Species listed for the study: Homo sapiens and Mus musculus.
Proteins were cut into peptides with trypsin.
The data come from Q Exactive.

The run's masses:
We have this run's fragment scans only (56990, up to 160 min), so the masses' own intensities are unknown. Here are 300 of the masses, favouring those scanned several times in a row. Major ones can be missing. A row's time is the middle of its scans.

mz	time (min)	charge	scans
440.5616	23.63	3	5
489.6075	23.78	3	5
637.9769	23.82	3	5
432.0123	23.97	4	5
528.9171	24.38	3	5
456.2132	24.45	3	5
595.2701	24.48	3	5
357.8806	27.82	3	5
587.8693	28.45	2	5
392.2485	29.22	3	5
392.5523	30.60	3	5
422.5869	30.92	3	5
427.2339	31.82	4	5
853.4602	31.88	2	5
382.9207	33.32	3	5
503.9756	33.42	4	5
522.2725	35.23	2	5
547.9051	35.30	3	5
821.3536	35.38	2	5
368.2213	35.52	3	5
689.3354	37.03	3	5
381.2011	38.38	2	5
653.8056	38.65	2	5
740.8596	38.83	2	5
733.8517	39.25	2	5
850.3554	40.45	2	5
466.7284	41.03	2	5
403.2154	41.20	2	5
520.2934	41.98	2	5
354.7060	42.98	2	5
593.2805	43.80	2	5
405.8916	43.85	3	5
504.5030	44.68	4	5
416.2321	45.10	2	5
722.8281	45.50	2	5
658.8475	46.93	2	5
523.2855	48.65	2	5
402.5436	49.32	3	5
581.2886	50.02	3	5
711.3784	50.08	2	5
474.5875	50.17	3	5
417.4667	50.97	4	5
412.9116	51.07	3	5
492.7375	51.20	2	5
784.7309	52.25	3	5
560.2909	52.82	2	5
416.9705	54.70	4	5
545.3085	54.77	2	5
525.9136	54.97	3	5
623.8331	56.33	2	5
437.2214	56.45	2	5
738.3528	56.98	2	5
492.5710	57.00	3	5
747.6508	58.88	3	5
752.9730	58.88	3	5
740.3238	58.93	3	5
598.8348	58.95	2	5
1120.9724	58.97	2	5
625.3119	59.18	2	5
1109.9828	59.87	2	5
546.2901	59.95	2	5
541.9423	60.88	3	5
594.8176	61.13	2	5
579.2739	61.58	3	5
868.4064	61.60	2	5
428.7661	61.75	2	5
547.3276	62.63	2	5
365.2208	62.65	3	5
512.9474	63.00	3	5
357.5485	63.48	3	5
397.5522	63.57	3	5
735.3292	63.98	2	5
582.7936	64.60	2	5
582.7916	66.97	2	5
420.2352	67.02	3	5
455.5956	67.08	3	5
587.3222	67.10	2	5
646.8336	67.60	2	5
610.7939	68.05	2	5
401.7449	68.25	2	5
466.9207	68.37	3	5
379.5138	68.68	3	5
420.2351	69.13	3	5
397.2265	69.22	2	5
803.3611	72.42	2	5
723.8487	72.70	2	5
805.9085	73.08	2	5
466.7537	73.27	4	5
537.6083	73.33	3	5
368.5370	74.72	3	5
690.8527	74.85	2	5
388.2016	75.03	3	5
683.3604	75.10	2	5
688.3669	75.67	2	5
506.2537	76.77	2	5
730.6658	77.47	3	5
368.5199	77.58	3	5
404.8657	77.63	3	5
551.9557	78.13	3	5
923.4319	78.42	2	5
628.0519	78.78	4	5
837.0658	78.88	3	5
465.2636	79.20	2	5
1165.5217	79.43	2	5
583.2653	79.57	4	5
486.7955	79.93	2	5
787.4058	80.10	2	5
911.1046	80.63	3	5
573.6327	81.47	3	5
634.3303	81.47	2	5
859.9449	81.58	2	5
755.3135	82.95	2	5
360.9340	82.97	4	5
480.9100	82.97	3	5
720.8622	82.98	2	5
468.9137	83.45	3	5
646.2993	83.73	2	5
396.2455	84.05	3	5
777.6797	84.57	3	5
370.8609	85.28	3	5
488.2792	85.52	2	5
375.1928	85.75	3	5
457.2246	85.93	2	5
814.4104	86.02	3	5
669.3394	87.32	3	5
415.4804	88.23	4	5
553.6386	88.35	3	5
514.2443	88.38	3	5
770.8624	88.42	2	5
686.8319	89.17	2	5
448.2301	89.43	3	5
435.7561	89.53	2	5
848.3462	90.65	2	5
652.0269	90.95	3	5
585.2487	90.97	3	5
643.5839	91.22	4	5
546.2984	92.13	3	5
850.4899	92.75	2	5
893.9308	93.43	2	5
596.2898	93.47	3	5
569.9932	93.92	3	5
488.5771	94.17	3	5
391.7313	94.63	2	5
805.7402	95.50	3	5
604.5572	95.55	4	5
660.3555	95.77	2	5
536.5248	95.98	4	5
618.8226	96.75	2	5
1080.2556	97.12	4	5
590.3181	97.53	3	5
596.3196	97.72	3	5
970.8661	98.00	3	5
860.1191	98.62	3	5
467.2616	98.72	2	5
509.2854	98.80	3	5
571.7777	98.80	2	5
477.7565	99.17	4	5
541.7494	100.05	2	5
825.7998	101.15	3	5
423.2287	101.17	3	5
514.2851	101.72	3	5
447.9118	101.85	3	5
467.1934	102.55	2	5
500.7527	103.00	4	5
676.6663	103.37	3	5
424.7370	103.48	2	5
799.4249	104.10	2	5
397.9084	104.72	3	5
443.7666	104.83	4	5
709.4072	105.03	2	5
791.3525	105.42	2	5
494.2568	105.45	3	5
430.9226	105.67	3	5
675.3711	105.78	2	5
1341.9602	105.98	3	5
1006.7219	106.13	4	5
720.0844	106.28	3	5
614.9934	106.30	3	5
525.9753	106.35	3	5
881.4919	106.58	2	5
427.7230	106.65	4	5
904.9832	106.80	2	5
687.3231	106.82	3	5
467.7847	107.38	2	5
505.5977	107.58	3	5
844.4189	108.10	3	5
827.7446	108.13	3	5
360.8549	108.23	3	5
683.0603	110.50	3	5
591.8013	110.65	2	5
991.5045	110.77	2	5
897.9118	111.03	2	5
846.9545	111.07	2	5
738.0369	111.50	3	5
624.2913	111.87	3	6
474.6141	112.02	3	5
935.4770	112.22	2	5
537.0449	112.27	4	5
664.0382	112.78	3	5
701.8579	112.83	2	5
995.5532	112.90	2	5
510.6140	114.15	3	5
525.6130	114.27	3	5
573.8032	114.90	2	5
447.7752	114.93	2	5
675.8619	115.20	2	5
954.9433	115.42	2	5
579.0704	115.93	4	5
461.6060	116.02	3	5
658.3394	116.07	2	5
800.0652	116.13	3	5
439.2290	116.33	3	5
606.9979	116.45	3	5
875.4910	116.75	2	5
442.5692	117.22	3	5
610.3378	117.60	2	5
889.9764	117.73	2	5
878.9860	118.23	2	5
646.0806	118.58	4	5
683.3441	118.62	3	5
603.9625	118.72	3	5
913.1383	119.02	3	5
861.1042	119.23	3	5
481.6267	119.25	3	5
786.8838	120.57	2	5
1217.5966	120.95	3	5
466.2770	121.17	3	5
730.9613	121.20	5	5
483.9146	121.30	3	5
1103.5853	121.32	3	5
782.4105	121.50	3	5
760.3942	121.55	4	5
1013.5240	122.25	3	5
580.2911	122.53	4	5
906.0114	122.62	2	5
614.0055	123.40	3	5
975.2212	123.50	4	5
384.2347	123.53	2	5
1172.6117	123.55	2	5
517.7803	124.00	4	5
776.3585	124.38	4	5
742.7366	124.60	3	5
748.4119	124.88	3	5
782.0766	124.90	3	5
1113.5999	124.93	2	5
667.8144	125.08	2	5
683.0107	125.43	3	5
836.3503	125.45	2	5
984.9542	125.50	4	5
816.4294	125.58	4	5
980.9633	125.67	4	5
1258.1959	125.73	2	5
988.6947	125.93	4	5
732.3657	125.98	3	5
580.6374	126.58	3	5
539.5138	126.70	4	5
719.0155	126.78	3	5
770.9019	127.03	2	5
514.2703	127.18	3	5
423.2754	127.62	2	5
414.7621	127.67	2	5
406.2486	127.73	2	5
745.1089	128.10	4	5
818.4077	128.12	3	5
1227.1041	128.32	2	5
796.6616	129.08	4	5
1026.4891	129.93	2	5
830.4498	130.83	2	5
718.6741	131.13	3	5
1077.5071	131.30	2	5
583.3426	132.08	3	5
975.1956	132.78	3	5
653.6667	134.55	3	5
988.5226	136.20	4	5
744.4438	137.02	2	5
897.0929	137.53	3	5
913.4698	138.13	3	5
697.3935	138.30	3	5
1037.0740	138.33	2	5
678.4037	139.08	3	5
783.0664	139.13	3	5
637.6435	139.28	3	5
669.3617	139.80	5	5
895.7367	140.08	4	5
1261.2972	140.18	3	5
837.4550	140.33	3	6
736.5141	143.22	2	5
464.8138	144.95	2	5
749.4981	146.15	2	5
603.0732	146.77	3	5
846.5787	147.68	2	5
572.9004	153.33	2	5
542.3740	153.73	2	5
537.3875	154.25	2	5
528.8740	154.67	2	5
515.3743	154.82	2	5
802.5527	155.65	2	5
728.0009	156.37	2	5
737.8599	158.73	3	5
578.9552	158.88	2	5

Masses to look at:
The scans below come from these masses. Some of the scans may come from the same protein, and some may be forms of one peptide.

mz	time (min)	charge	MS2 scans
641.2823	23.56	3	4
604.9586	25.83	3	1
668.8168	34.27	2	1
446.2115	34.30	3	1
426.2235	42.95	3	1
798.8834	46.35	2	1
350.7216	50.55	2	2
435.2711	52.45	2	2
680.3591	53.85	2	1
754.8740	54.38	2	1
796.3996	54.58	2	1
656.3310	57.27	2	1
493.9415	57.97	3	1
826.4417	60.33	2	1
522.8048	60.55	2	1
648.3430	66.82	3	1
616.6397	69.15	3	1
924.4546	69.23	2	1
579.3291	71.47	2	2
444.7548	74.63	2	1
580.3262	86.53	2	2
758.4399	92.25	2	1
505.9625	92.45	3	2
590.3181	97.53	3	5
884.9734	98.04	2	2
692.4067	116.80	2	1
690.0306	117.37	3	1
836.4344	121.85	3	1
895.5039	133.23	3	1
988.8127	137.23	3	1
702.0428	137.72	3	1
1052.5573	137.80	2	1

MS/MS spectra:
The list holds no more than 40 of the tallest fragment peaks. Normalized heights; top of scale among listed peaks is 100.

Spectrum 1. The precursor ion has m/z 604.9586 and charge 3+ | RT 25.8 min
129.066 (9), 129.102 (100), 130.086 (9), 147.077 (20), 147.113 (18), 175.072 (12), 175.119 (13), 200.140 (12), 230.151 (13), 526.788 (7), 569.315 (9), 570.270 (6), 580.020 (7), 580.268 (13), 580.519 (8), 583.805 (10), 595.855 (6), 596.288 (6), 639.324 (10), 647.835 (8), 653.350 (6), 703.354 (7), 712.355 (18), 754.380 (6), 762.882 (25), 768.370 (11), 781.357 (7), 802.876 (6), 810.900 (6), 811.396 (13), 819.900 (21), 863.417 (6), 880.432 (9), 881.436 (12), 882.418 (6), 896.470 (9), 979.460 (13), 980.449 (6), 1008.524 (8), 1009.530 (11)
Candidates, best first:
1. SSNTEQNGVKDNNHLR | 0.99
Annotation: {"a2": 147.08, "b2": 175.07, "y1": 175.12, "y9++": 526.79, "y10++": 583.81, "y11-NH3++": 639.32, "y11++": 647.84, "y5": 653.35, "y12-H2O++": 703.35, "y12++": 712.36, "y13++": 762.88, "y6": 768.37, "y14-H2O++": 810.90, "y14-NH3++": 811.40, "y14++": 819.90, "y15++": 863.42, "y7": 896.47}

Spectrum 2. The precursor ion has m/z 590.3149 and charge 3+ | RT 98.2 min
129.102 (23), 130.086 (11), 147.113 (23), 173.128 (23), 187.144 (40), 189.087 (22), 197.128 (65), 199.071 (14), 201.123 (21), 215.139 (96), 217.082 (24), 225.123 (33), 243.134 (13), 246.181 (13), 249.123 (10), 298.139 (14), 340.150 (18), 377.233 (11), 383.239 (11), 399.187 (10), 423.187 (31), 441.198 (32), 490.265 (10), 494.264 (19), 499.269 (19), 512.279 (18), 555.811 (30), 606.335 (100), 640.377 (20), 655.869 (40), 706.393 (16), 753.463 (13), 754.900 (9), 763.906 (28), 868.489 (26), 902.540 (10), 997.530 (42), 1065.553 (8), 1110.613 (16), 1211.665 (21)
Candidates, best first:
1. ELDTVTLEDIKEHVK | 0.99
Annotation: {"y1-H2O": 129.10, "y1-NH3": 130.09, "y1": 147.11, "internal TV-CO": 173.13, "internal DT-CO": 189.09, "internal DT-H2O": 199.07, "internal TV": 201.12, "a2": 215.14, "internal DT": 217.08, "b2-H2O": 225.12, "b2": 243.13, "y2": 246.18, "b3-H2O": 340.15, "y6++": 377.23, "y3": 383.24, "b4-H2O": 441.20, "y8-H2O++": 490.27, "y8++": 499.27, "y4": 512.28, "y9++": 555.81, "y10++": 606.34, "y5": 640.38, "y11++": 655.87, "y12++": 706.39, "y6": 753.46, "y13-H2O++": 754.90, "y13++": 763.91, "y7": 868.49, "y8": 997.53, "y9": 1110.61, "y10": 1211.67}

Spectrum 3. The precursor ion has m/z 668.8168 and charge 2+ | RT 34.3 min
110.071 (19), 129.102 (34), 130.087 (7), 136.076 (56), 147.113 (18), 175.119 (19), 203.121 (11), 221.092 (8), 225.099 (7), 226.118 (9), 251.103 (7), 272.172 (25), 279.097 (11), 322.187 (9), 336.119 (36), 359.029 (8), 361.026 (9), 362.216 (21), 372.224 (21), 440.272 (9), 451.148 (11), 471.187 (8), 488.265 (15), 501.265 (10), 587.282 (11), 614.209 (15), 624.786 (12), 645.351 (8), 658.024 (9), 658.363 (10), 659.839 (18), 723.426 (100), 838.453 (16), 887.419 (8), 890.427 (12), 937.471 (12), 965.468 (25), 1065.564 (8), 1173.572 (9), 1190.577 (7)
Candidates, best first:
1. YGDYDPSVHKR | 0.99
Annotation: {"immonium H": 110.07, "immonium Y": 136.08, "y1": 175.12, "b2": 221.09, "internal DY-CO": 251.10, "internal DY": 279.10, "b3": 336.12, "y6++": 362.22, "y3": 440.27, "internal GDYD": 451.15, "y8++": 501.27, "y10++": 587.28, "b5": 614.21, "y6": 723.43, "y7": 838.45, "y10": 1173.57}

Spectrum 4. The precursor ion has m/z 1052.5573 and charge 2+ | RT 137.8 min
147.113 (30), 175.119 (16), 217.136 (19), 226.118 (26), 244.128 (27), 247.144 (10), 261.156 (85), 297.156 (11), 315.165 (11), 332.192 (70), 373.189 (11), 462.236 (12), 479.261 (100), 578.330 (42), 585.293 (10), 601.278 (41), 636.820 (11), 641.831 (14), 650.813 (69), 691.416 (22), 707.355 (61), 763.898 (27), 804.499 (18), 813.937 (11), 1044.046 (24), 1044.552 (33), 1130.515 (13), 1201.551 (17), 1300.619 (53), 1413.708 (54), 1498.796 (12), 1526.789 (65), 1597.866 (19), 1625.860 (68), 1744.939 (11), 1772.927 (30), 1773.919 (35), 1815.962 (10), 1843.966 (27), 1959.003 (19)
Candidates, best first:
1. MLQEDELRDAVLLVFANK | 0.99
Annotation: {"y1": 147.11, "a2": 217.14, "y2-NH3": 244.13, "internal VF": 247.14, "y2": 261.16, "y3-NH3": 315.17, "y3": 332.19, "b3": 373.19, "y4-NH3": 462.24, "y4": 479.26, "y5": 578.33, "b10++": 601.28, "b11++": 650.81, "y6": 691.42, "b12++": 707.36, "b13++": 763.90, "y7": 804.50, "precursor-NH3++": 1044.05, "precursor-NH3++ M+1": 1044.55, "b9": 1130.52, "b10": 1201.55, "b11": 1300.62, "b12": 1413.71, "a13": 1498.80, "b13": 1526.79, "a14": 1597.87, "b14": 1625.86, "a15": 1744.94, "b15": 1772.93, "b15 M+1": 1773.92, "a16": 1815.96, "b16": 1843.97}

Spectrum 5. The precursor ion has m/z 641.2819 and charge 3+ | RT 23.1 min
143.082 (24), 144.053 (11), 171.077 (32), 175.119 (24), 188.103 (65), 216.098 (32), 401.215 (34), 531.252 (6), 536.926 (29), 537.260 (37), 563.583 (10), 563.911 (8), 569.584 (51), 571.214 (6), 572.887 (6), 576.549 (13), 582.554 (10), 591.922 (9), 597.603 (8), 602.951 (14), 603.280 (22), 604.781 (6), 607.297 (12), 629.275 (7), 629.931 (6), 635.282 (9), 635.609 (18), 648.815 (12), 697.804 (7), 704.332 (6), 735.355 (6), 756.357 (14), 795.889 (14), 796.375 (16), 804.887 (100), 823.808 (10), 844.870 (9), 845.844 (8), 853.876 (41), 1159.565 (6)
Candidates, best first: unassigned

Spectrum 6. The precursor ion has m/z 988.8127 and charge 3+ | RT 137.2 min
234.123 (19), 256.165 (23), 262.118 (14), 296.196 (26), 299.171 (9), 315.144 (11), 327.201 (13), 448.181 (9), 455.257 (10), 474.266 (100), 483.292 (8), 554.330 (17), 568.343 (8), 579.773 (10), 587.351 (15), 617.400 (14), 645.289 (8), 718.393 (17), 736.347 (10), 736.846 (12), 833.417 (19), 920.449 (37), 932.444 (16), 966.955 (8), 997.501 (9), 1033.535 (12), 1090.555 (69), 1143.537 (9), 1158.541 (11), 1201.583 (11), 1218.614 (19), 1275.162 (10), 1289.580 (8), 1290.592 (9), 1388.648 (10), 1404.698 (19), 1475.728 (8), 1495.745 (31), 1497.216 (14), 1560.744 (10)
Candidates, best first:
1. NFADLEKNPEMVTAWQGLSDMLPTTR | 0.99
Annotation: {"a2": 234.12, "b2": 262.12, "internal QGL": 299.17, "b3-H2O": 315.14, "b4": 448.18, "y4": 474.27, "b10++": 579.77, "y5": 587.35, "b11++": 645.29, "y6": 718.39, "b13-H2O++": 736.35, "b13-NH3++": 736.85, "y7": 833.42, "y8": 920.45, "b8": 932.44, "y9": 1033.54, "y10": 1090.56, "b10": 1158.54, "y11-NH3": 1201.58, "y11": 1218.61, "b11": 1289.58, "b11 M+1": 1290.59, "b12": 1388.65, "y12": 1404.70, "y13": 1475.73, "b14": 1560.74}

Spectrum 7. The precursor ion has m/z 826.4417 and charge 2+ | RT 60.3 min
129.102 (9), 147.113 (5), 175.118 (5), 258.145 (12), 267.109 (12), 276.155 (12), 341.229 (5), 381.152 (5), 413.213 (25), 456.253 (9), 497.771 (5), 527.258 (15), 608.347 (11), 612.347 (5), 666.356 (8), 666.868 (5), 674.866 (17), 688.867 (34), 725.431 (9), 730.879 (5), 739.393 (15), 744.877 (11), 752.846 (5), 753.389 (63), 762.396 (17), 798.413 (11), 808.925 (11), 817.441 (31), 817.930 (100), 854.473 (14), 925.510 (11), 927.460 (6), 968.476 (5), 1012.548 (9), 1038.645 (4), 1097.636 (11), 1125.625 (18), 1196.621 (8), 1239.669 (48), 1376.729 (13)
Candidates, best first:
1. AIRDGVIEASINHEK | 0.99
Annotation: {"y1-H2O": 129.10, "y1": 147.11, "y2-H2O": 258.15, "internal HE": 267.11, "y2": 276.16, "b3": 341.23, "internal NHE": 381.15, "y3": 413.21, "b4": 456.25, "b10-H2O++": 497.77, "y4": 527.26, "b6": 612.35, "b13++": 688.87, "b7": 725.43, "b14-NH3++": 744.88, "b14++": 753.39, "y7": 798.41, "precursor-H2O++": 817.44, "precursor-NH3++": 817.93, "b8": 854.47, "b9": 925.51, "y8": 927.46, "b10": 1012.55, "a11": 1097.64, "b11": 1125.63, "y11": 1196.62, "b12": 1239.67, "b13": 1376.73}

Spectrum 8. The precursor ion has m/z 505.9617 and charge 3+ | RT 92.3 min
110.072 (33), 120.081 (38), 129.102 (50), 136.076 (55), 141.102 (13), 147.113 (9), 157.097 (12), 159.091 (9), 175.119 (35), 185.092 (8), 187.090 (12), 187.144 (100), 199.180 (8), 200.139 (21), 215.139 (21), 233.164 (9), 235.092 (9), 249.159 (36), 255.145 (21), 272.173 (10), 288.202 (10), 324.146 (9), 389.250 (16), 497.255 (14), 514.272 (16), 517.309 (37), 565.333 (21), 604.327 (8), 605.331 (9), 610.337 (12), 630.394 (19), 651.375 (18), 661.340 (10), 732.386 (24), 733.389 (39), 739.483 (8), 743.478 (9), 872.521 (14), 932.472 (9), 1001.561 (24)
Candidates, best first:
1. TLTAKEELLQTLR | 0.99
Annotation: {"y1": 175.12, "a2": 187.14, "internal AK": 200.14, "b2": 215.14, "b5-H2O++": 249.16, "y2": 288.20, "y3": 389.25, "y4": 517.31, "y9++": 565.33, "y5": 630.39, "y11++": 651.38, "y6": 743.48, "y7": 872.52, "y8": 1001.56}

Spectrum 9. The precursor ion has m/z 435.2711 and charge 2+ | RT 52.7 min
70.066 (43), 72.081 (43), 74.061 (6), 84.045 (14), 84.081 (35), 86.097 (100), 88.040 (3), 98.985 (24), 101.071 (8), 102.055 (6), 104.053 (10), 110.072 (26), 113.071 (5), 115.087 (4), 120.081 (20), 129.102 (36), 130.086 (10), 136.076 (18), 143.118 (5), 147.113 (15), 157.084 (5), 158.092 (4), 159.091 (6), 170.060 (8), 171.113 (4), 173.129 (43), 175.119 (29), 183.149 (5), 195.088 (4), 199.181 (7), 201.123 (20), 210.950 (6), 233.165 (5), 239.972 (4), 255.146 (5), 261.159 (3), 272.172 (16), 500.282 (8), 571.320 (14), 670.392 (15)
Candidates, best first:
1. KARLEPR | 0.95
Annotation: {"immonium P": 70.07, "immonium E-H2O": 84.05, "immonium K-NH3": 84.08, "immonium L/I": 86.10, "immonium E": 102.06, "y1-NH3": 158.09, "y1": 175.12, "y2-NH3": 255.15, "y2": 272.17, "y5": 670.39}

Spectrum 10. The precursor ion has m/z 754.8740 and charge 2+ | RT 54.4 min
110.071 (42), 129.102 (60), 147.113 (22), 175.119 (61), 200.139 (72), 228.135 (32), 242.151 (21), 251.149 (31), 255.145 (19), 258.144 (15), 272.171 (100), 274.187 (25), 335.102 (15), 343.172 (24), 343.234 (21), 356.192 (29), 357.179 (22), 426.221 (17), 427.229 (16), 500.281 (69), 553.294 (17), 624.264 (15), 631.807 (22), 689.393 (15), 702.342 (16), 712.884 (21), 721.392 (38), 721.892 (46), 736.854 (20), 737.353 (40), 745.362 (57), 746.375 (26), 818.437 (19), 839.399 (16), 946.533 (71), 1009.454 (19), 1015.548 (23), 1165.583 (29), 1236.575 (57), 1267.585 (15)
Candidates, best first:
1. LQDLAEHSDPEVR | 0.99
Annotation: {"immonium H": 110.07, "y1": 175.12, "b2": 242.15, "y2": 274.19, "b3": 357.18, "y4": 500.28, "y6": 702.34, "y7": 839.40, "b9": 1009.45, "y11": 1267.59}

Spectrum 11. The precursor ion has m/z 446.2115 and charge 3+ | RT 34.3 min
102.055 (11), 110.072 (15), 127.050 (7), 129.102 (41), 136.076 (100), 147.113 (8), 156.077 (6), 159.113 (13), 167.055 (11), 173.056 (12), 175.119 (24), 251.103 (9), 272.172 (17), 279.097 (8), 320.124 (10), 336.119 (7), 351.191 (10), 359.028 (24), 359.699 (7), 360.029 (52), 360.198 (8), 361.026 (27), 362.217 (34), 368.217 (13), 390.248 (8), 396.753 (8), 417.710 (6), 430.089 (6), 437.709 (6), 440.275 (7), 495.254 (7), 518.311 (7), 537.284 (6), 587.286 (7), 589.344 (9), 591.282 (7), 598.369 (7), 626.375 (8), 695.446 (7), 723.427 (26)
The same neutral mass as scan 3, in a different charge state and at about the same time. Recurring here: scan 3's b3, y1, y3, y6, y6++ and y10++.
Candidates, best first:
1. YGDYDPSVHKR | 0.90
Annotation: {"immonium H": 110.07, "immonium Y": 136.08, "y1": 175.12, "b3": 336.12, "y6++": 362.22, "y3": 440.28, "y10++": 587.29, "y5": 626.38, "y6": 723.43}

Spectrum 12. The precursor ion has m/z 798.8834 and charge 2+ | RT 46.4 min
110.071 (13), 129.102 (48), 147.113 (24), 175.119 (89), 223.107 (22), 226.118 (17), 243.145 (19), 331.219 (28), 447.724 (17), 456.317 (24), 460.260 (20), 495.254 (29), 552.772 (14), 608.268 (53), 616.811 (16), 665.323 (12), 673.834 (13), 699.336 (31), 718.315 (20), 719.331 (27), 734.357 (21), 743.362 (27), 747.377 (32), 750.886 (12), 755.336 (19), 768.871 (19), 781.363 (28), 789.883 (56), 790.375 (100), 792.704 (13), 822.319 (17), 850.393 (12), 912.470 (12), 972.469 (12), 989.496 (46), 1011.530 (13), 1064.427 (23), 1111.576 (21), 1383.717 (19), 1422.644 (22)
Candidates, best first:
1. SYNKDLESAEERR | 0.99
Annotation: {"y1": 175.12, "a2": 223.11, "internal NK": 243.15, "y2": 331.22, "y3": 460.26, "y8++": 495.25, "y9++": 552.77, "b5": 608.27, "y10++": 616.81, "y11-NH3++": 665.32, "y11++": 673.83, "y6": 747.38, "precursor-H2O++": 789.88, "precursor-NH3++": 790.38, "b7": 850.39, "y8-NH3": 972.47, "y8": 989.50, "b12": 1422.64}

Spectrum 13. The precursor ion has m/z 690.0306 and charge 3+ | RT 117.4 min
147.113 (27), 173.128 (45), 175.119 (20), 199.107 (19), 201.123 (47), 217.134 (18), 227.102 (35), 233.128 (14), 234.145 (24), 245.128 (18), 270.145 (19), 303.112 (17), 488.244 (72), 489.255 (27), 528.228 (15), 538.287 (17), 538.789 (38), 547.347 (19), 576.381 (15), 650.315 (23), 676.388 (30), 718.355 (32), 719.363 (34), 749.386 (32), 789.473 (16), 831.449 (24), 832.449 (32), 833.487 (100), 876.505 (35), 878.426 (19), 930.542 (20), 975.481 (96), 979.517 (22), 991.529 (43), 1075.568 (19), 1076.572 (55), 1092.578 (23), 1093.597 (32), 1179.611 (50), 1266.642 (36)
Candidates, best first:
1. VLLHLAADPYPEVSDVAMK | 0.90
Annotation: {"y1": 147.11, "y9++": 488.24, "internal PEVSD": 528.23, "b5": 576.38, "y6": 650.32, "y7": 749.39, "b8": 833.49, "y8": 878.43, "b9": 930.54, "y9": 975.48, "b10": 1093.60}
Likely also present: LSSTDSLESLLSK/2 at m/z 690.37, with b2 201.12, y2 234.15, y5 547.35, y6 676.39, y7 789.47, y8 876.51, y9 991.53, y10 1092.58, y11 1179.61, y12 1266.64

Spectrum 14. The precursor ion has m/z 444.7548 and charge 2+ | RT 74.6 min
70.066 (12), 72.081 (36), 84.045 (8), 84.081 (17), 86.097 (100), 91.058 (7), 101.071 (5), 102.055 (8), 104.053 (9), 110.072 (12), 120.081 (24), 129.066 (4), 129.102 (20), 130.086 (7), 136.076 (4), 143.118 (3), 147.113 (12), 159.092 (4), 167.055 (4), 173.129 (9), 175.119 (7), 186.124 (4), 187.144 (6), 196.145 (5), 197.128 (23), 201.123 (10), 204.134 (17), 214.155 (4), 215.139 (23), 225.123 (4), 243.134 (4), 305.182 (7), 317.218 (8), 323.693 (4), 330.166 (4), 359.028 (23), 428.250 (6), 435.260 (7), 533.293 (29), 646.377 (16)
Candidates, best first:
1. EILSELGK | 0.99
Annotation: {"immonium E-H2O": 84.05, "immonium K-NH3": 84.08, "immonium L/I": 86.10, "a1": 102.06, "y1-H2O": 129.10, "y1-NH3": 130.09, "y1": 147.11, "internal LS-CO": 173.13, "y2-H2O": 186.12, "internal LS": 201.12, "y2": 204.13, "a2": 215.14, "b2-H2O": 225.12, "b2": 243.13, "y3": 317.22, "y6++": 323.69, "internal LSE": 330.17, "y4-H2O": 428.25, "y5": 533.29, "y6": 646.38}

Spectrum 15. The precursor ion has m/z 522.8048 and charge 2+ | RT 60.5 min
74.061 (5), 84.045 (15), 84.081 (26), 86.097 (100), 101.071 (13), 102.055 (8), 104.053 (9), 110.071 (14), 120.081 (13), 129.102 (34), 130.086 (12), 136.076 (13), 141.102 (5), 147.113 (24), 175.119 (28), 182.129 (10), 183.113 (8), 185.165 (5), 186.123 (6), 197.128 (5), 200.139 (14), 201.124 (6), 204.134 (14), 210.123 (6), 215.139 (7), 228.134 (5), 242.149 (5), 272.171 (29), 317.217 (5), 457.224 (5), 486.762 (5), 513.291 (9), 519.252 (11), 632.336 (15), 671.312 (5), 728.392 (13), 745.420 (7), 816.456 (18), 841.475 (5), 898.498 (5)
Against scan 14, the neutral mass is about 156.10 Da heavier. Shared peaks include that scan's y1, y2 and y3.
Candidates, best first:
1. REILSELGK | 0.65
2. other | 0.35
Annotation: {"immonium E-H2O": 84.05, "immonium K-NH3": 84.08, "immonium L/I": 86.10, "immonium E": 102.06, "y1-H2O": 129.10, "y1-NH3": 130.09, "y1": 147.11, "y2-H2O": 186.12, "y2": 204.13, "y3": 317.22, "b6": 728.39, "b7": 841.48, "b8": 898.50}

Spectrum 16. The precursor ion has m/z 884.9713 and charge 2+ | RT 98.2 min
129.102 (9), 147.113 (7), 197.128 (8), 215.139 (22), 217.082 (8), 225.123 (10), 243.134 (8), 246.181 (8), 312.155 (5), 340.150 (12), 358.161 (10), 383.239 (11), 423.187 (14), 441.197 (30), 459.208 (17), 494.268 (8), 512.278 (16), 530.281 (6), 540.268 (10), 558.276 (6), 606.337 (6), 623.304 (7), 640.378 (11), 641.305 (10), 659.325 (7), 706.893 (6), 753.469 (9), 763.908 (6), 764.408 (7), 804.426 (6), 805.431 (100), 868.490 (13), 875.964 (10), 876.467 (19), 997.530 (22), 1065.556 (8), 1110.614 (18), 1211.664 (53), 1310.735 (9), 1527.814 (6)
Same neutral mass as scan 2, at another charge and at about the same time. The peaks in common include scan 2's y5, y6, y7, y8, y9, y10, y10++ and y13++.
Candidates, best first:
1. ELDTVTLEDIKEHVK | 0.99
Annotation: {"y1-H2O": 129.10, "y1": 147.11, "a2": 215.14, "internal DT": 217.08, "b2-H2O": 225.12, "b2": 243.13, "y2": 246.18, "b3-H2O": 340.15, "b3": 358.16, "y3": 383.24, "b4-H2O": 441.20, "b4": 459.21, "y4-H2O": 494.27, "y4": 512.28, "a5": 530.28, "b5-H2O": 540.27, "b5": 558.28, "y10++": 606.34, "y5": 640.38, "b6": 659.33, "y6": 753.47, "y13++": 763.91, "y13++ M+1": 764.41, "y7": 868.49, "precursor-H2O++": 875.96, "precursor-H2O++ M+1": 876.47, "y8": 997.53, "y9": 1110.61, "y10": 1211.66, "y11": 1310.74}

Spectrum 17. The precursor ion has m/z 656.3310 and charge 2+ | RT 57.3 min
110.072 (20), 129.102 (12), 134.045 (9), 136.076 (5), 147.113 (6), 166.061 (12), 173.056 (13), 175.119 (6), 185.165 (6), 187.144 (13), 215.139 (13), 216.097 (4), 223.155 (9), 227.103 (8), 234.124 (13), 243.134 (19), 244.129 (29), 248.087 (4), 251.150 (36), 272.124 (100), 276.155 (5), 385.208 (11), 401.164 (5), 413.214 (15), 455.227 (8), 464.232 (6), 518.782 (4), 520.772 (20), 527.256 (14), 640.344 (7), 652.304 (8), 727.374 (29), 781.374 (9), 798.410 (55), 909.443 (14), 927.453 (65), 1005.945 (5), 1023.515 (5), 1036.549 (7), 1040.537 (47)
Relative to scan 7, the neutral mass is about 340.22 Da lighter. Recurring here: scan 7's y1, y2, y3, y4, y7 and y8. Shifted by that mass: that scan's b6 to 272.12 (b3 here), b7 to 385.21 (b4 here).
Candidates, best first:
1. DGVIEASINHEK | 0.99
Annotation: {"immonium H": 110.07, "y1-H2O": 129.10, "y1": 147.11, "b2": 173.06, "internal IE-CO": 215.14, "internal IE": 243.13, "a3": 244.13, "b3": 272.12, "y2": 276.16, "b4": 385.21, "y3": 413.21, "y8-H2O++": 455.23, "y8++": 464.23, "y9++": 520.77, "y4": 527.26, "y5": 640.34, "y6": 727.37, "y7": 798.41, "y8-H2O": 909.44, "y8": 927.45, "y9-NH3": 1023.52, "y9": 1040.54}

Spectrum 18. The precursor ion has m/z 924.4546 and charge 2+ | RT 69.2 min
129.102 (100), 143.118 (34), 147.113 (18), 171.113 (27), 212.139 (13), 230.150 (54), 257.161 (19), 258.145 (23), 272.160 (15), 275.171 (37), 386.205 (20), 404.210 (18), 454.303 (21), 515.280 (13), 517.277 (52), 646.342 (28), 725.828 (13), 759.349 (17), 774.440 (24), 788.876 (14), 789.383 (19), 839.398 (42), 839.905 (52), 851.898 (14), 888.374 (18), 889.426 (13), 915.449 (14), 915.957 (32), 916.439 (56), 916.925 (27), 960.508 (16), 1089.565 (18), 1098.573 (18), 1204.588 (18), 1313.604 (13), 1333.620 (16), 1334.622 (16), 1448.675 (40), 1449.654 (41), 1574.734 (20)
Candidates, best first:
1. AVTKDEDEWKELEQK | 0.99
Annotation: {"y1-H2O": 129.10, "a2": 143.12, "y1": 147.11, "b2": 171.11, "internal TK-H2O": 212.14, "internal TK": 230.15, "y2-H2O": 257.16, "y2-NH3": 258.15, "b3": 272.16, "y2": 275.17, "y3-H2O": 386.21, "y3": 404.21, "b5": 515.28, "y5": 646.34, "b7": 759.35, "y6": 774.44, "y12++": 788.88, "y12++ M+1": 789.38, "y13++": 839.40, "y13++ M+1": 839.91, "precursor-H2O++": 915.45, "precursor-NH3++": 915.96, "y7": 960.51, "y8": 1089.57, "y9": 1204.59, "b11-H2O": 1313.60, "y10": 1333.62, "y10 M+1": 1334.62, "y11": 1448.68}

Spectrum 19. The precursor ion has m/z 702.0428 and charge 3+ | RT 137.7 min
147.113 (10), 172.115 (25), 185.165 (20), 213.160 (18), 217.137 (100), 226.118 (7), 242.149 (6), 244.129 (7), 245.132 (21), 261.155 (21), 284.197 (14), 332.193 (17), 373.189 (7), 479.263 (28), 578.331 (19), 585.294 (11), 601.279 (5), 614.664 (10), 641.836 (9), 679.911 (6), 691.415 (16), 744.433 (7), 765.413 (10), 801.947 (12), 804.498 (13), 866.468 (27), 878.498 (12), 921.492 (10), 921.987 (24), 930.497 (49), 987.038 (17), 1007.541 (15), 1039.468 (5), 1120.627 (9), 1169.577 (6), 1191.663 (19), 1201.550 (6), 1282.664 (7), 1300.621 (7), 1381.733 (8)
The same neutral mass as scan 4, in a different charge state and at about the same time. The peaks in common include that scan's b11, y1, y2, y3, y4, y5, y6 and y7.
Candidates, best first:
1. MLQEDELRDAVLLVFANK | 0.99
Annotation: {"y1": 147.11, "a2": 217.14, "internal LQ": 242.15, "y2-NH3": 244.13, "b2": 245.13, "y2": 261.16, "y3": 332.19, "b3": 373.19, "y4": 479.26, "y5": 578.33, "b10++": 601.28, "y12++": 679.91, "y6": 691.42, "y13++": 744.43, "y14++": 801.95, "y7": 804.50, "y15++": 866.47, "y16-H2O++": 921.49, "y16-NH3++": 921.99, "y16++": 930.50, "y17++": 987.04, "b10": 1201.55, "b11": 1300.62}
Likely also present: VLALELFEQITK/2 at m/z 702.41, with b2 213.16, b3 284.20, y6 765.41, y7 878.50, y8 1007.54, y9 1120.63, y10 1191.66

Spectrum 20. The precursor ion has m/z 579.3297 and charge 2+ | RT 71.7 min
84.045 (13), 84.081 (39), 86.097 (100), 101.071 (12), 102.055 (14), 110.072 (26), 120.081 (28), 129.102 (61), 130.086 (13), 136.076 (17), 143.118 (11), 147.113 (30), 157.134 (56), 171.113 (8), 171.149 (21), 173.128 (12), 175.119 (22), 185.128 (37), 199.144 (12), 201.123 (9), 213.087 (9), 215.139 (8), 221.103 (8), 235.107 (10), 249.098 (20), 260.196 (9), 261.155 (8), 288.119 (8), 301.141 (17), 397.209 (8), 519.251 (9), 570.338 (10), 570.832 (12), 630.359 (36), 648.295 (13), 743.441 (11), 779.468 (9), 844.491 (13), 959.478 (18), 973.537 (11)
Candidates, best first:
1. ALETIGANLQK | 0.98
Annotation: {"immonium E-H2O": 84.05, "immonium K-NH3": 84.08, "immonium L/I": 86.10, "immonium Q": 101.07, "immonium E": 102.06, "y1-H2O": 129.10, "y1-NH3": 130.09, "internal IG-CO": 143.12, "y1": 147.11, "a2": 157.13, "internal IG": 171.11, "b2": 185.13, "internal TI": 215.14, "b4-H2O": 397.21, "y6": 630.36, "y7": 743.44, "y8": 844.49, "y9": 973.54}

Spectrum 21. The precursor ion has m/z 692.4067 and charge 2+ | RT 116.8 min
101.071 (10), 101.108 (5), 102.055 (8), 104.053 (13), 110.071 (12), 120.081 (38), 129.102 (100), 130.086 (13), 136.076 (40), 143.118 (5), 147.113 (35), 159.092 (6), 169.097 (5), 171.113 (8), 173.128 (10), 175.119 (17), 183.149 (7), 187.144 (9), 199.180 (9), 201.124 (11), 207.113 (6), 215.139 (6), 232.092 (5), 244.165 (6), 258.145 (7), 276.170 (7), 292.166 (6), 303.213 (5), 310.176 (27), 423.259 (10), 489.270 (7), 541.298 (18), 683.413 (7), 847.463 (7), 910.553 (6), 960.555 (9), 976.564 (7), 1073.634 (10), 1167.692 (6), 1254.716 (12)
Candidates, best first:
1. KSGSLVQFLLYK selected as M+1 | 0.90
Annotation: {"immonium Q": 101.07, "a1": 101.11, "immonium F": 120.08, "y1-H2O": 129.10, "y1-NH3": 130.09, "immonium Y": 136.08, "y1": 147.11, "internal SL-CO": 173.13, "internal SL": 201.12, "internal SGS": 232.09, "internal GSL": 258.15, "y2-H2O": 292.17, "y2": 310.18, "y3": 423.26, "y5": 683.41, "b8": 847.46, "y7": 910.55, "b9": 960.56, "b10": 1073.63, "y10": 1167.69, "y11": 1254.72}

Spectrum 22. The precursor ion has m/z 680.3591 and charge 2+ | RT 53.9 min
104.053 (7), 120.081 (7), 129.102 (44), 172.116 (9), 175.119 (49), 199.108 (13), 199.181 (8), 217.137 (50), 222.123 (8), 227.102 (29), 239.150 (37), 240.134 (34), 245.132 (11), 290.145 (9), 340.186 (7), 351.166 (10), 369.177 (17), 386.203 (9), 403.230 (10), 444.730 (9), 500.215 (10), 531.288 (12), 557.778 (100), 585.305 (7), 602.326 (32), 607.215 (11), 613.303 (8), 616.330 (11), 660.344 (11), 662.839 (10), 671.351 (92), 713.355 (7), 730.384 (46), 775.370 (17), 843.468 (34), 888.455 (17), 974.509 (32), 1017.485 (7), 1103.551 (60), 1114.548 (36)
Candidates, best first:
1. QKEMLQAQLDR | 0.99
Annotation: {"immonium M": 104.05, "y1": 175.12, "b2-H2O": 239.15, "b2-NH3": 240.13, "y2": 290.15, "b3-NH3": 369.18, "b3": 386.20, "y3": 403.23, "b4-NH3": 500.22, "y4": 531.29, "y5": 602.33, "b5-NH3": 613.30, "y10++": 616.33, "precursor-H2O++": 671.35, "y6-NH3": 713.36, "y6": 730.38, "y7": 843.47, "y8": 974.51, "y9": 1103.55}
Likely also present: MLPEIDQNKDR/2 at m/z 679.84, with b2 245.13, y5 660.34, y6 775.37, y7 888.46, y9 1114.55

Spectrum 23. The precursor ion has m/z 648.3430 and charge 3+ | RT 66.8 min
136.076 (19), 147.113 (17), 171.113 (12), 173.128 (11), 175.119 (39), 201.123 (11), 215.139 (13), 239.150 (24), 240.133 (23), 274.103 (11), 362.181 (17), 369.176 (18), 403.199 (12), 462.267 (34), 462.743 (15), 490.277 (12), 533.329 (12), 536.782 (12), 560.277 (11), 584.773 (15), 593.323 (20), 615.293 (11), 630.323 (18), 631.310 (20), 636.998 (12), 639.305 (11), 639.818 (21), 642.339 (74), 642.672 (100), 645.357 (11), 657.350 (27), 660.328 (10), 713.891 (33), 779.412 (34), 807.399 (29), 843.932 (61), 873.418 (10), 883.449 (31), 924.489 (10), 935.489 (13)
Candidates, best first:
1. QKEMLQAQLDREAQVR | 0.90
Annotation: {"y1": 175.12, "b2-H2O": 239.15, "b2-NH3": 240.13, "b3-NH3": 369.18, "y10++": 593.32, "b5": 630.32, "precursor-H2O+++": 642.34, "precursor-NH3+++": 642.67, "y11++": 657.35, "y12++": 713.89, "y13++": 779.41, "y14++": 843.93}

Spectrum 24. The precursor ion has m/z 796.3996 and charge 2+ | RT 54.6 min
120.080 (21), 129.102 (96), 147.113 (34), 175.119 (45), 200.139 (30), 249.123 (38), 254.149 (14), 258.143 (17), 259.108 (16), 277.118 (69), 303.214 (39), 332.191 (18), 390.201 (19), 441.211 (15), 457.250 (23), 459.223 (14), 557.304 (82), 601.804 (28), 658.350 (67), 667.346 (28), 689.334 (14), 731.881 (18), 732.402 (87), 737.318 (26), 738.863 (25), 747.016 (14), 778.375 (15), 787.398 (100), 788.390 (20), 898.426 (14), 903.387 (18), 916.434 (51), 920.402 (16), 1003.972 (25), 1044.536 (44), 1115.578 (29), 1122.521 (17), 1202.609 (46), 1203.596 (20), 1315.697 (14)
Candidates, best first:
1. EFLSAKEETPGAGQK | 0.99
Annotation: {"immonium F": 120.08, "y1-H2O": 129.10, "y1": 147.11, "internal AK": 200.14, "a2": 249.12, "y2-NH3": 258.14, "b2-H2O": 259.11, "b2": 277.12, "y3": 332.19, "b3": 390.20, "b4-H2O": 459.22, "y6": 557.30, "y12++": 601.80, "y7": 658.35, "y14++": 731.88, "y8": 787.40, "b7-NH3": 788.39, "y9-H2O": 898.43, "y9": 916.43, "y10": 1044.54, "y11": 1115.58, "y12": 1202.61, "y13": 1315.70}

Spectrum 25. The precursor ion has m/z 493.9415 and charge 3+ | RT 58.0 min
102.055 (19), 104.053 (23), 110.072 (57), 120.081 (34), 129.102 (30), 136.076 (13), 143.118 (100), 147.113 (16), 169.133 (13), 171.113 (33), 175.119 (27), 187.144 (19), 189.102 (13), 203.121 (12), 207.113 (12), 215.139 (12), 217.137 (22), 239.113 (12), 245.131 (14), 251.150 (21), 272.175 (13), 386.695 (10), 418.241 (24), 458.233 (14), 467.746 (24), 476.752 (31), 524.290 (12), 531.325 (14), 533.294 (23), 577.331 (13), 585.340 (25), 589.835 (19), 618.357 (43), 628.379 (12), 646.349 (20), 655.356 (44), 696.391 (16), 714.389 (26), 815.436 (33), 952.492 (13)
Candidates, best first:
1. AVMLLHTHTITSR | 0.99
Annotation: {"immonium M": 104.05, "immonium H": 110.07, "a2": 143.12, "b2": 171.11, "y1": 175.12, "internal TI-CO": 187.14, "internal TI": 215.14, "internal ML-CO": 217.14, "internal HT": 239.11, "internal ML": 245.13, "internal LH": 251.15, "y8-H2O++": 467.75, "y8++": 476.75, "y9-H2O++": 524.29, "y9++": 533.29, "y5": 577.33, "y10++": 589.84, "y11-H2O++": 646.35, "y11++": 655.36, "y6": 714.39, "y7": 815.44, "y8": 952.49}

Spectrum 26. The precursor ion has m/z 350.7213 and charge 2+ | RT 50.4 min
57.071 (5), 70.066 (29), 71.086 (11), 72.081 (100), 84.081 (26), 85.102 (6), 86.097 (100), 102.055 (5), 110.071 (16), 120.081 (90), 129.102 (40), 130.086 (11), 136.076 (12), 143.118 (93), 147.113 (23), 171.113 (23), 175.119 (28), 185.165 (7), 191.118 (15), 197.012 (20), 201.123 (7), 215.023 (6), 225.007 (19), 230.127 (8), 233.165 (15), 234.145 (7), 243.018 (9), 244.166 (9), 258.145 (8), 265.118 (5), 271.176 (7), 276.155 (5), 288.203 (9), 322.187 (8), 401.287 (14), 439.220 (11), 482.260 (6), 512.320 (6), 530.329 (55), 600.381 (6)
Candidates, best first: no confident match

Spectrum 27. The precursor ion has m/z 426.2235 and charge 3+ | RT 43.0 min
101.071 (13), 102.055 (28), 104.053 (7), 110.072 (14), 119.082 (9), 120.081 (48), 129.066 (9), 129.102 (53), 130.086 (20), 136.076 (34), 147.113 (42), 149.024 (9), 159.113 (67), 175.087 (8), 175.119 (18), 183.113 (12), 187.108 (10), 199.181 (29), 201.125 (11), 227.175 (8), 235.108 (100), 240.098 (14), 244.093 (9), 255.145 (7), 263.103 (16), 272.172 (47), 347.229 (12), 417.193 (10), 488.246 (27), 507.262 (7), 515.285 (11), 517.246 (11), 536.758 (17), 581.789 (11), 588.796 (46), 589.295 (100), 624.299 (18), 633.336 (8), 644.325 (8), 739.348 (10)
Candidates, best first:
1. KADSLEVQQMK | 0.90
Annotation: {"immonium Q": 101.07, "immonium E": 102.06, "immonium M": 104.05, "y1-H2O": 129.10, "y1-NH3": 130.09, "y1": 147.11, "b2-NH3": 183.11, "b5": 515.29, "y4-NH3": 517.25, "y5": 633.34, "b6": 644.33}

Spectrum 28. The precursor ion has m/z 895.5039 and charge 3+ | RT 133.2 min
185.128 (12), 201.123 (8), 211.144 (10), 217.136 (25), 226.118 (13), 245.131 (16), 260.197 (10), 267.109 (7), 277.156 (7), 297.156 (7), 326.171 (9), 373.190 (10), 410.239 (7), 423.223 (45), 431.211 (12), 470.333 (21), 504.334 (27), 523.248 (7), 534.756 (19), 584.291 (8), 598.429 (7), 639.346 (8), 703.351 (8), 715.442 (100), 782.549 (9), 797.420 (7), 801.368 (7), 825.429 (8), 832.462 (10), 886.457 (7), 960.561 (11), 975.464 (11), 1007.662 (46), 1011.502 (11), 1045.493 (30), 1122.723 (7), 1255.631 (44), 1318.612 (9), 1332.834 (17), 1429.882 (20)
Candidates, best first:
1. MIWWANKDPLPPLDPQAIKPILK | 0.90
Annotation: {"internal AI": 185.13, "internal PL": 211.14, "a2": 217.14, "internal PQ": 226.12, "b2": 245.13, "y2": 260.20, "internal PQA": 297.16, "internal DPL": 326.17, "internal PQAI": 410.24, "internal DPLP": 423.22, "b3": 431.21, "y4": 470.33, "y9++": 504.33, "b8++": 523.25, "y5": 598.43, "y13++": 715.44, "y7": 782.55, "y9": 1007.66, "b8": 1045.49, "b10": 1255.63, "y12": 1332.83, "y13": 1429.88}

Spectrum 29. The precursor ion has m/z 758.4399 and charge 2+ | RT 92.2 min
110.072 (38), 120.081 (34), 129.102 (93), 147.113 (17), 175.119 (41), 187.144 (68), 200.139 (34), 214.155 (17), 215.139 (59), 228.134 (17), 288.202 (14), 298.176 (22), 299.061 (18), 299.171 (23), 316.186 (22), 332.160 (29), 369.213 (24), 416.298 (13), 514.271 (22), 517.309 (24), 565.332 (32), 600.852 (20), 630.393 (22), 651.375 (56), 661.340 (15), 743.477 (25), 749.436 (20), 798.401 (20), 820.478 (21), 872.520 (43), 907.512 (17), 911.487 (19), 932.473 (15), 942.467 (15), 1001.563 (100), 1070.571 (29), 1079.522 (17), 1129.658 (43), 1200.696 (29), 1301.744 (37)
The same neutral mass as scan 8, in a different charge state and at about the same time. Recurring here: that scan's y2, y4, y5, y6, y7, y8, y9++ and y11++.
Candidates, best first:
1. TLTAKEELLQTLR | 0.99
Annotation: {"y1": 175.12, "a2": 187.14, "internal AK": 200.14, "b2": 215.14, "y2": 288.20, "b3-H2O": 298.18, "b3": 316.19, "b4-H2O": 369.21, "y4": 517.31, "y9++": 565.33, "y10++": 600.85, "y5": 630.39, "y11++": 651.38, "y6": 743.48, "precursor-H2O++": 749.44, "y7": 872.52, "y8": 1001.56, "y9": 1129.66, "y10": 1200.70, "y11": 1301.74}

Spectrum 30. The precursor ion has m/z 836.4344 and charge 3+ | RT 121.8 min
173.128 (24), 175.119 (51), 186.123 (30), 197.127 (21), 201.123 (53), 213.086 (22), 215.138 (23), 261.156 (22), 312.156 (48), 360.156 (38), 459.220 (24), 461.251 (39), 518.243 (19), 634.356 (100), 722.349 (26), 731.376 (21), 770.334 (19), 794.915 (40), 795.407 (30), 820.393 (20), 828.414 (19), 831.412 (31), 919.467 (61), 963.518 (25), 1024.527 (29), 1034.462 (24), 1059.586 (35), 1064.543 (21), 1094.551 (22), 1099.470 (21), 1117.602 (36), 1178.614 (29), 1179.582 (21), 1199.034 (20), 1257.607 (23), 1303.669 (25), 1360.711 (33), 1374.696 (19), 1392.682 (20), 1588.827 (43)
Candidates, best first:
1. GKQFPDFVPVDVNTDTIPFKDK | 0.90
Annotation: {"b2": 186.12, "internal PVD": 312.16, "internal FPD": 360.16, "internal PDFV": 459.22, "b4": 461.25, "y5": 634.36, "y14++": 794.92, "b7": 820.39, "b8": 919.47, "y8": 963.52, "y9": 1064.54, "y10": 1178.61, "y12-H2O": 1374.70, "y12": 1392.68, "y14": 1588.83}

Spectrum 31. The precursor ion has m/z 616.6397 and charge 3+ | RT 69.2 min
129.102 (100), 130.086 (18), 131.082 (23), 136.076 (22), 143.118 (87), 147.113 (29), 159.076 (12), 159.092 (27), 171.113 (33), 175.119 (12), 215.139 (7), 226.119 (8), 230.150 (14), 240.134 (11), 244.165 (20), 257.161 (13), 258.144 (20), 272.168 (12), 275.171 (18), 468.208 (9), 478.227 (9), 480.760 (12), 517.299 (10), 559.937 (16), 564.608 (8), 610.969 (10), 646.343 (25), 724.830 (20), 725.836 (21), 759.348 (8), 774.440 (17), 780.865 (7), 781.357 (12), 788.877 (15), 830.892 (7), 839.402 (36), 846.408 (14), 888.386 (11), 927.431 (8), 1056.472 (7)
Same neutral mass as scan 18, in a different charge state and at about the same time. Recurring here: scan 18's b2, b7, y1, y2, y5, y6, y12++ and y13++.
Candidates, best first:
1. AVTKDEDEWKELEQK | 0.99
Annotation: {"y1-H2O": 129.10, "y1-NH3": 130.09, "a2": 143.12, "y1": 147.11, "immonium W": 159.09, "b2": 171.11, "internal TK": 230.15, "a3": 244.17, "y2-H2O": 257.16, "b5++": 258.14, "y2": 275.17, "y7++": 480.76, "y4": 517.30, "y13+++": 559.94, "precursor-NH3+++": 610.97, "y5": 646.34, "y11++": 724.83, "b7": 759.35, "y6": 774.44, "y12++": 788.88, "y13-NH3++": 830.89, "y13++": 839.40, "b8": 888.39, "b9-H2O": 1056.47}

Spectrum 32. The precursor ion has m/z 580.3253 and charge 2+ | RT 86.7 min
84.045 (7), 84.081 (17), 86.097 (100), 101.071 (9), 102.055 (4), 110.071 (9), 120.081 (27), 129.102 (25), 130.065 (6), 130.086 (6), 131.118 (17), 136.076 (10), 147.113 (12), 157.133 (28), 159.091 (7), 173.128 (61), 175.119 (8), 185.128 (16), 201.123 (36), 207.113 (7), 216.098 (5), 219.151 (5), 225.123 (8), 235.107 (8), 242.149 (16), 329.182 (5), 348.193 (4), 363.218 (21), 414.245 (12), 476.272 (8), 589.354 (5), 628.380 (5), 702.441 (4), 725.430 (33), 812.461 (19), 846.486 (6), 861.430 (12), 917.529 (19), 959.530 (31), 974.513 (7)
Candidates, best first:
1. TVFSPTLPAAR | 0.99
Annotation: {"immonium L/I": 86.10, "immonium F": 120.08, "a2": 173.13, "y1": 175.12, "b2": 201.12, "internal FS-CO": 207.11, "internal FS": 235.11, "b3": 348.19, "y7++": 363.22, "y4": 414.25, "y6": 628.38, "y7": 725.43, "y8": 812.46, "y9": 959.53}

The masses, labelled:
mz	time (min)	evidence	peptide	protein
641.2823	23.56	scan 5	unassigned	-
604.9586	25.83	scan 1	SSNTEQNGVKDNNHLR	TDRD3 (or a close relative)
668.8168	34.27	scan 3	YGDYDPSVHKR	NF2
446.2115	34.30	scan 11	YGDYDPSVHKR	NF2
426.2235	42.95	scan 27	KADSLEVQQMK	NF2
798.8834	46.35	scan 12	SYNKDLESAEERR	PSMD3
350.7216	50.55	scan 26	unassigned	-
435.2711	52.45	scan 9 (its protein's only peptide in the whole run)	KARLEPR	RASAL3 (rests on one peptide)
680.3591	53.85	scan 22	QKEMLQAQLDR	GCN1
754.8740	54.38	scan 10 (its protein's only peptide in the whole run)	LQDLAEHSDPEVR	ARMCX5 (rests on one peptide)
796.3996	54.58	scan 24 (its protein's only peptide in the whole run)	EFLSAKEETPGAGQK	SLC43A3 (rests on one peptide)
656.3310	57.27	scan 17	DGVIEASINHEK	PSMD3
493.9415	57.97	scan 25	AVMLLHTHTITSR	GCN1
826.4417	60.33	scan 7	AIRDGVIEASINHEK	PSMD3
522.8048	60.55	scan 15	REILSELGK (uncertain)	GCN1, if the peptide is right
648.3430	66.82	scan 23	QKEMLQAQLDREAQVR	GCN1
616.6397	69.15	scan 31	AVTKDEDEWKELEQK	CDV3
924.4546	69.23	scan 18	AVTKDEDEWKELEQK	CDV3
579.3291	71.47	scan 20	ALETIGANLQK	RPTOR
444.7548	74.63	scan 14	EILSELGK	GCN1
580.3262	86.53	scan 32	TVFSPTLPAAR	ZC3HAV1
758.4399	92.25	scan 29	TLTAKEELLQTLR	CTU2
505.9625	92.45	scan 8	TLTAKEELLQTLR	CTU2
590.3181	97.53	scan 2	ELDTVTLEDIKEHVK	PSMD3
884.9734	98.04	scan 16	ELDTVTLEDIKEHVK	PSMD3
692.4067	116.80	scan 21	KSGSLVQFLLYK selected as M+1	MAGEB2
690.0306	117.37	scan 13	VLLHLAADPYPEVSDVAMK	RPTOR
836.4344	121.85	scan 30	GKQFPDFVPVDVNTDTIPFKDK	DDX55
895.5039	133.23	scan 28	MIWWANKDPLPPLDPQAIKPILK	GCN1
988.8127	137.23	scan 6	NFADLEKNPEMVTAWQGLSDMLPTTR	RPTOR
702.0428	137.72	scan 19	MLQEDELRDAVLLVFANK	ARF5
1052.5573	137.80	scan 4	MLQEDELRDAVLLVFANK	ARF5

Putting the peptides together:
- Scans 2, 7, 12, 16 and 17: 4 peptides of 26S proteasome non-ATPase regulatory subunit 3 (PSMD3, O43242). These scans cover residues 66-80, 441-455 and 500-512 of its 534 residues.
- Scans 3, 11 and 27: 2 peptides of Merlin (NF2, P35240). These scans cover residues 150-160 and 312-322 of its 595 residues.
- Scans 6, 13 and 20: 3 peptides of Regulatory-associated protein of mTOR (RPTOR, Q8N122). These scans cover residues 98-108, 814-832 and 1098-1123 of its 1335 residues.
- Scans 14, 22, 23, 25 and 28: 5 peptides of Stalled ribosome sensor GCN1 (GCN1, Q92616). These scans cover residues 28-35, 830-845, 950-962 and 2573-2595 of its 2671 residues. Scan 15 may belong here too.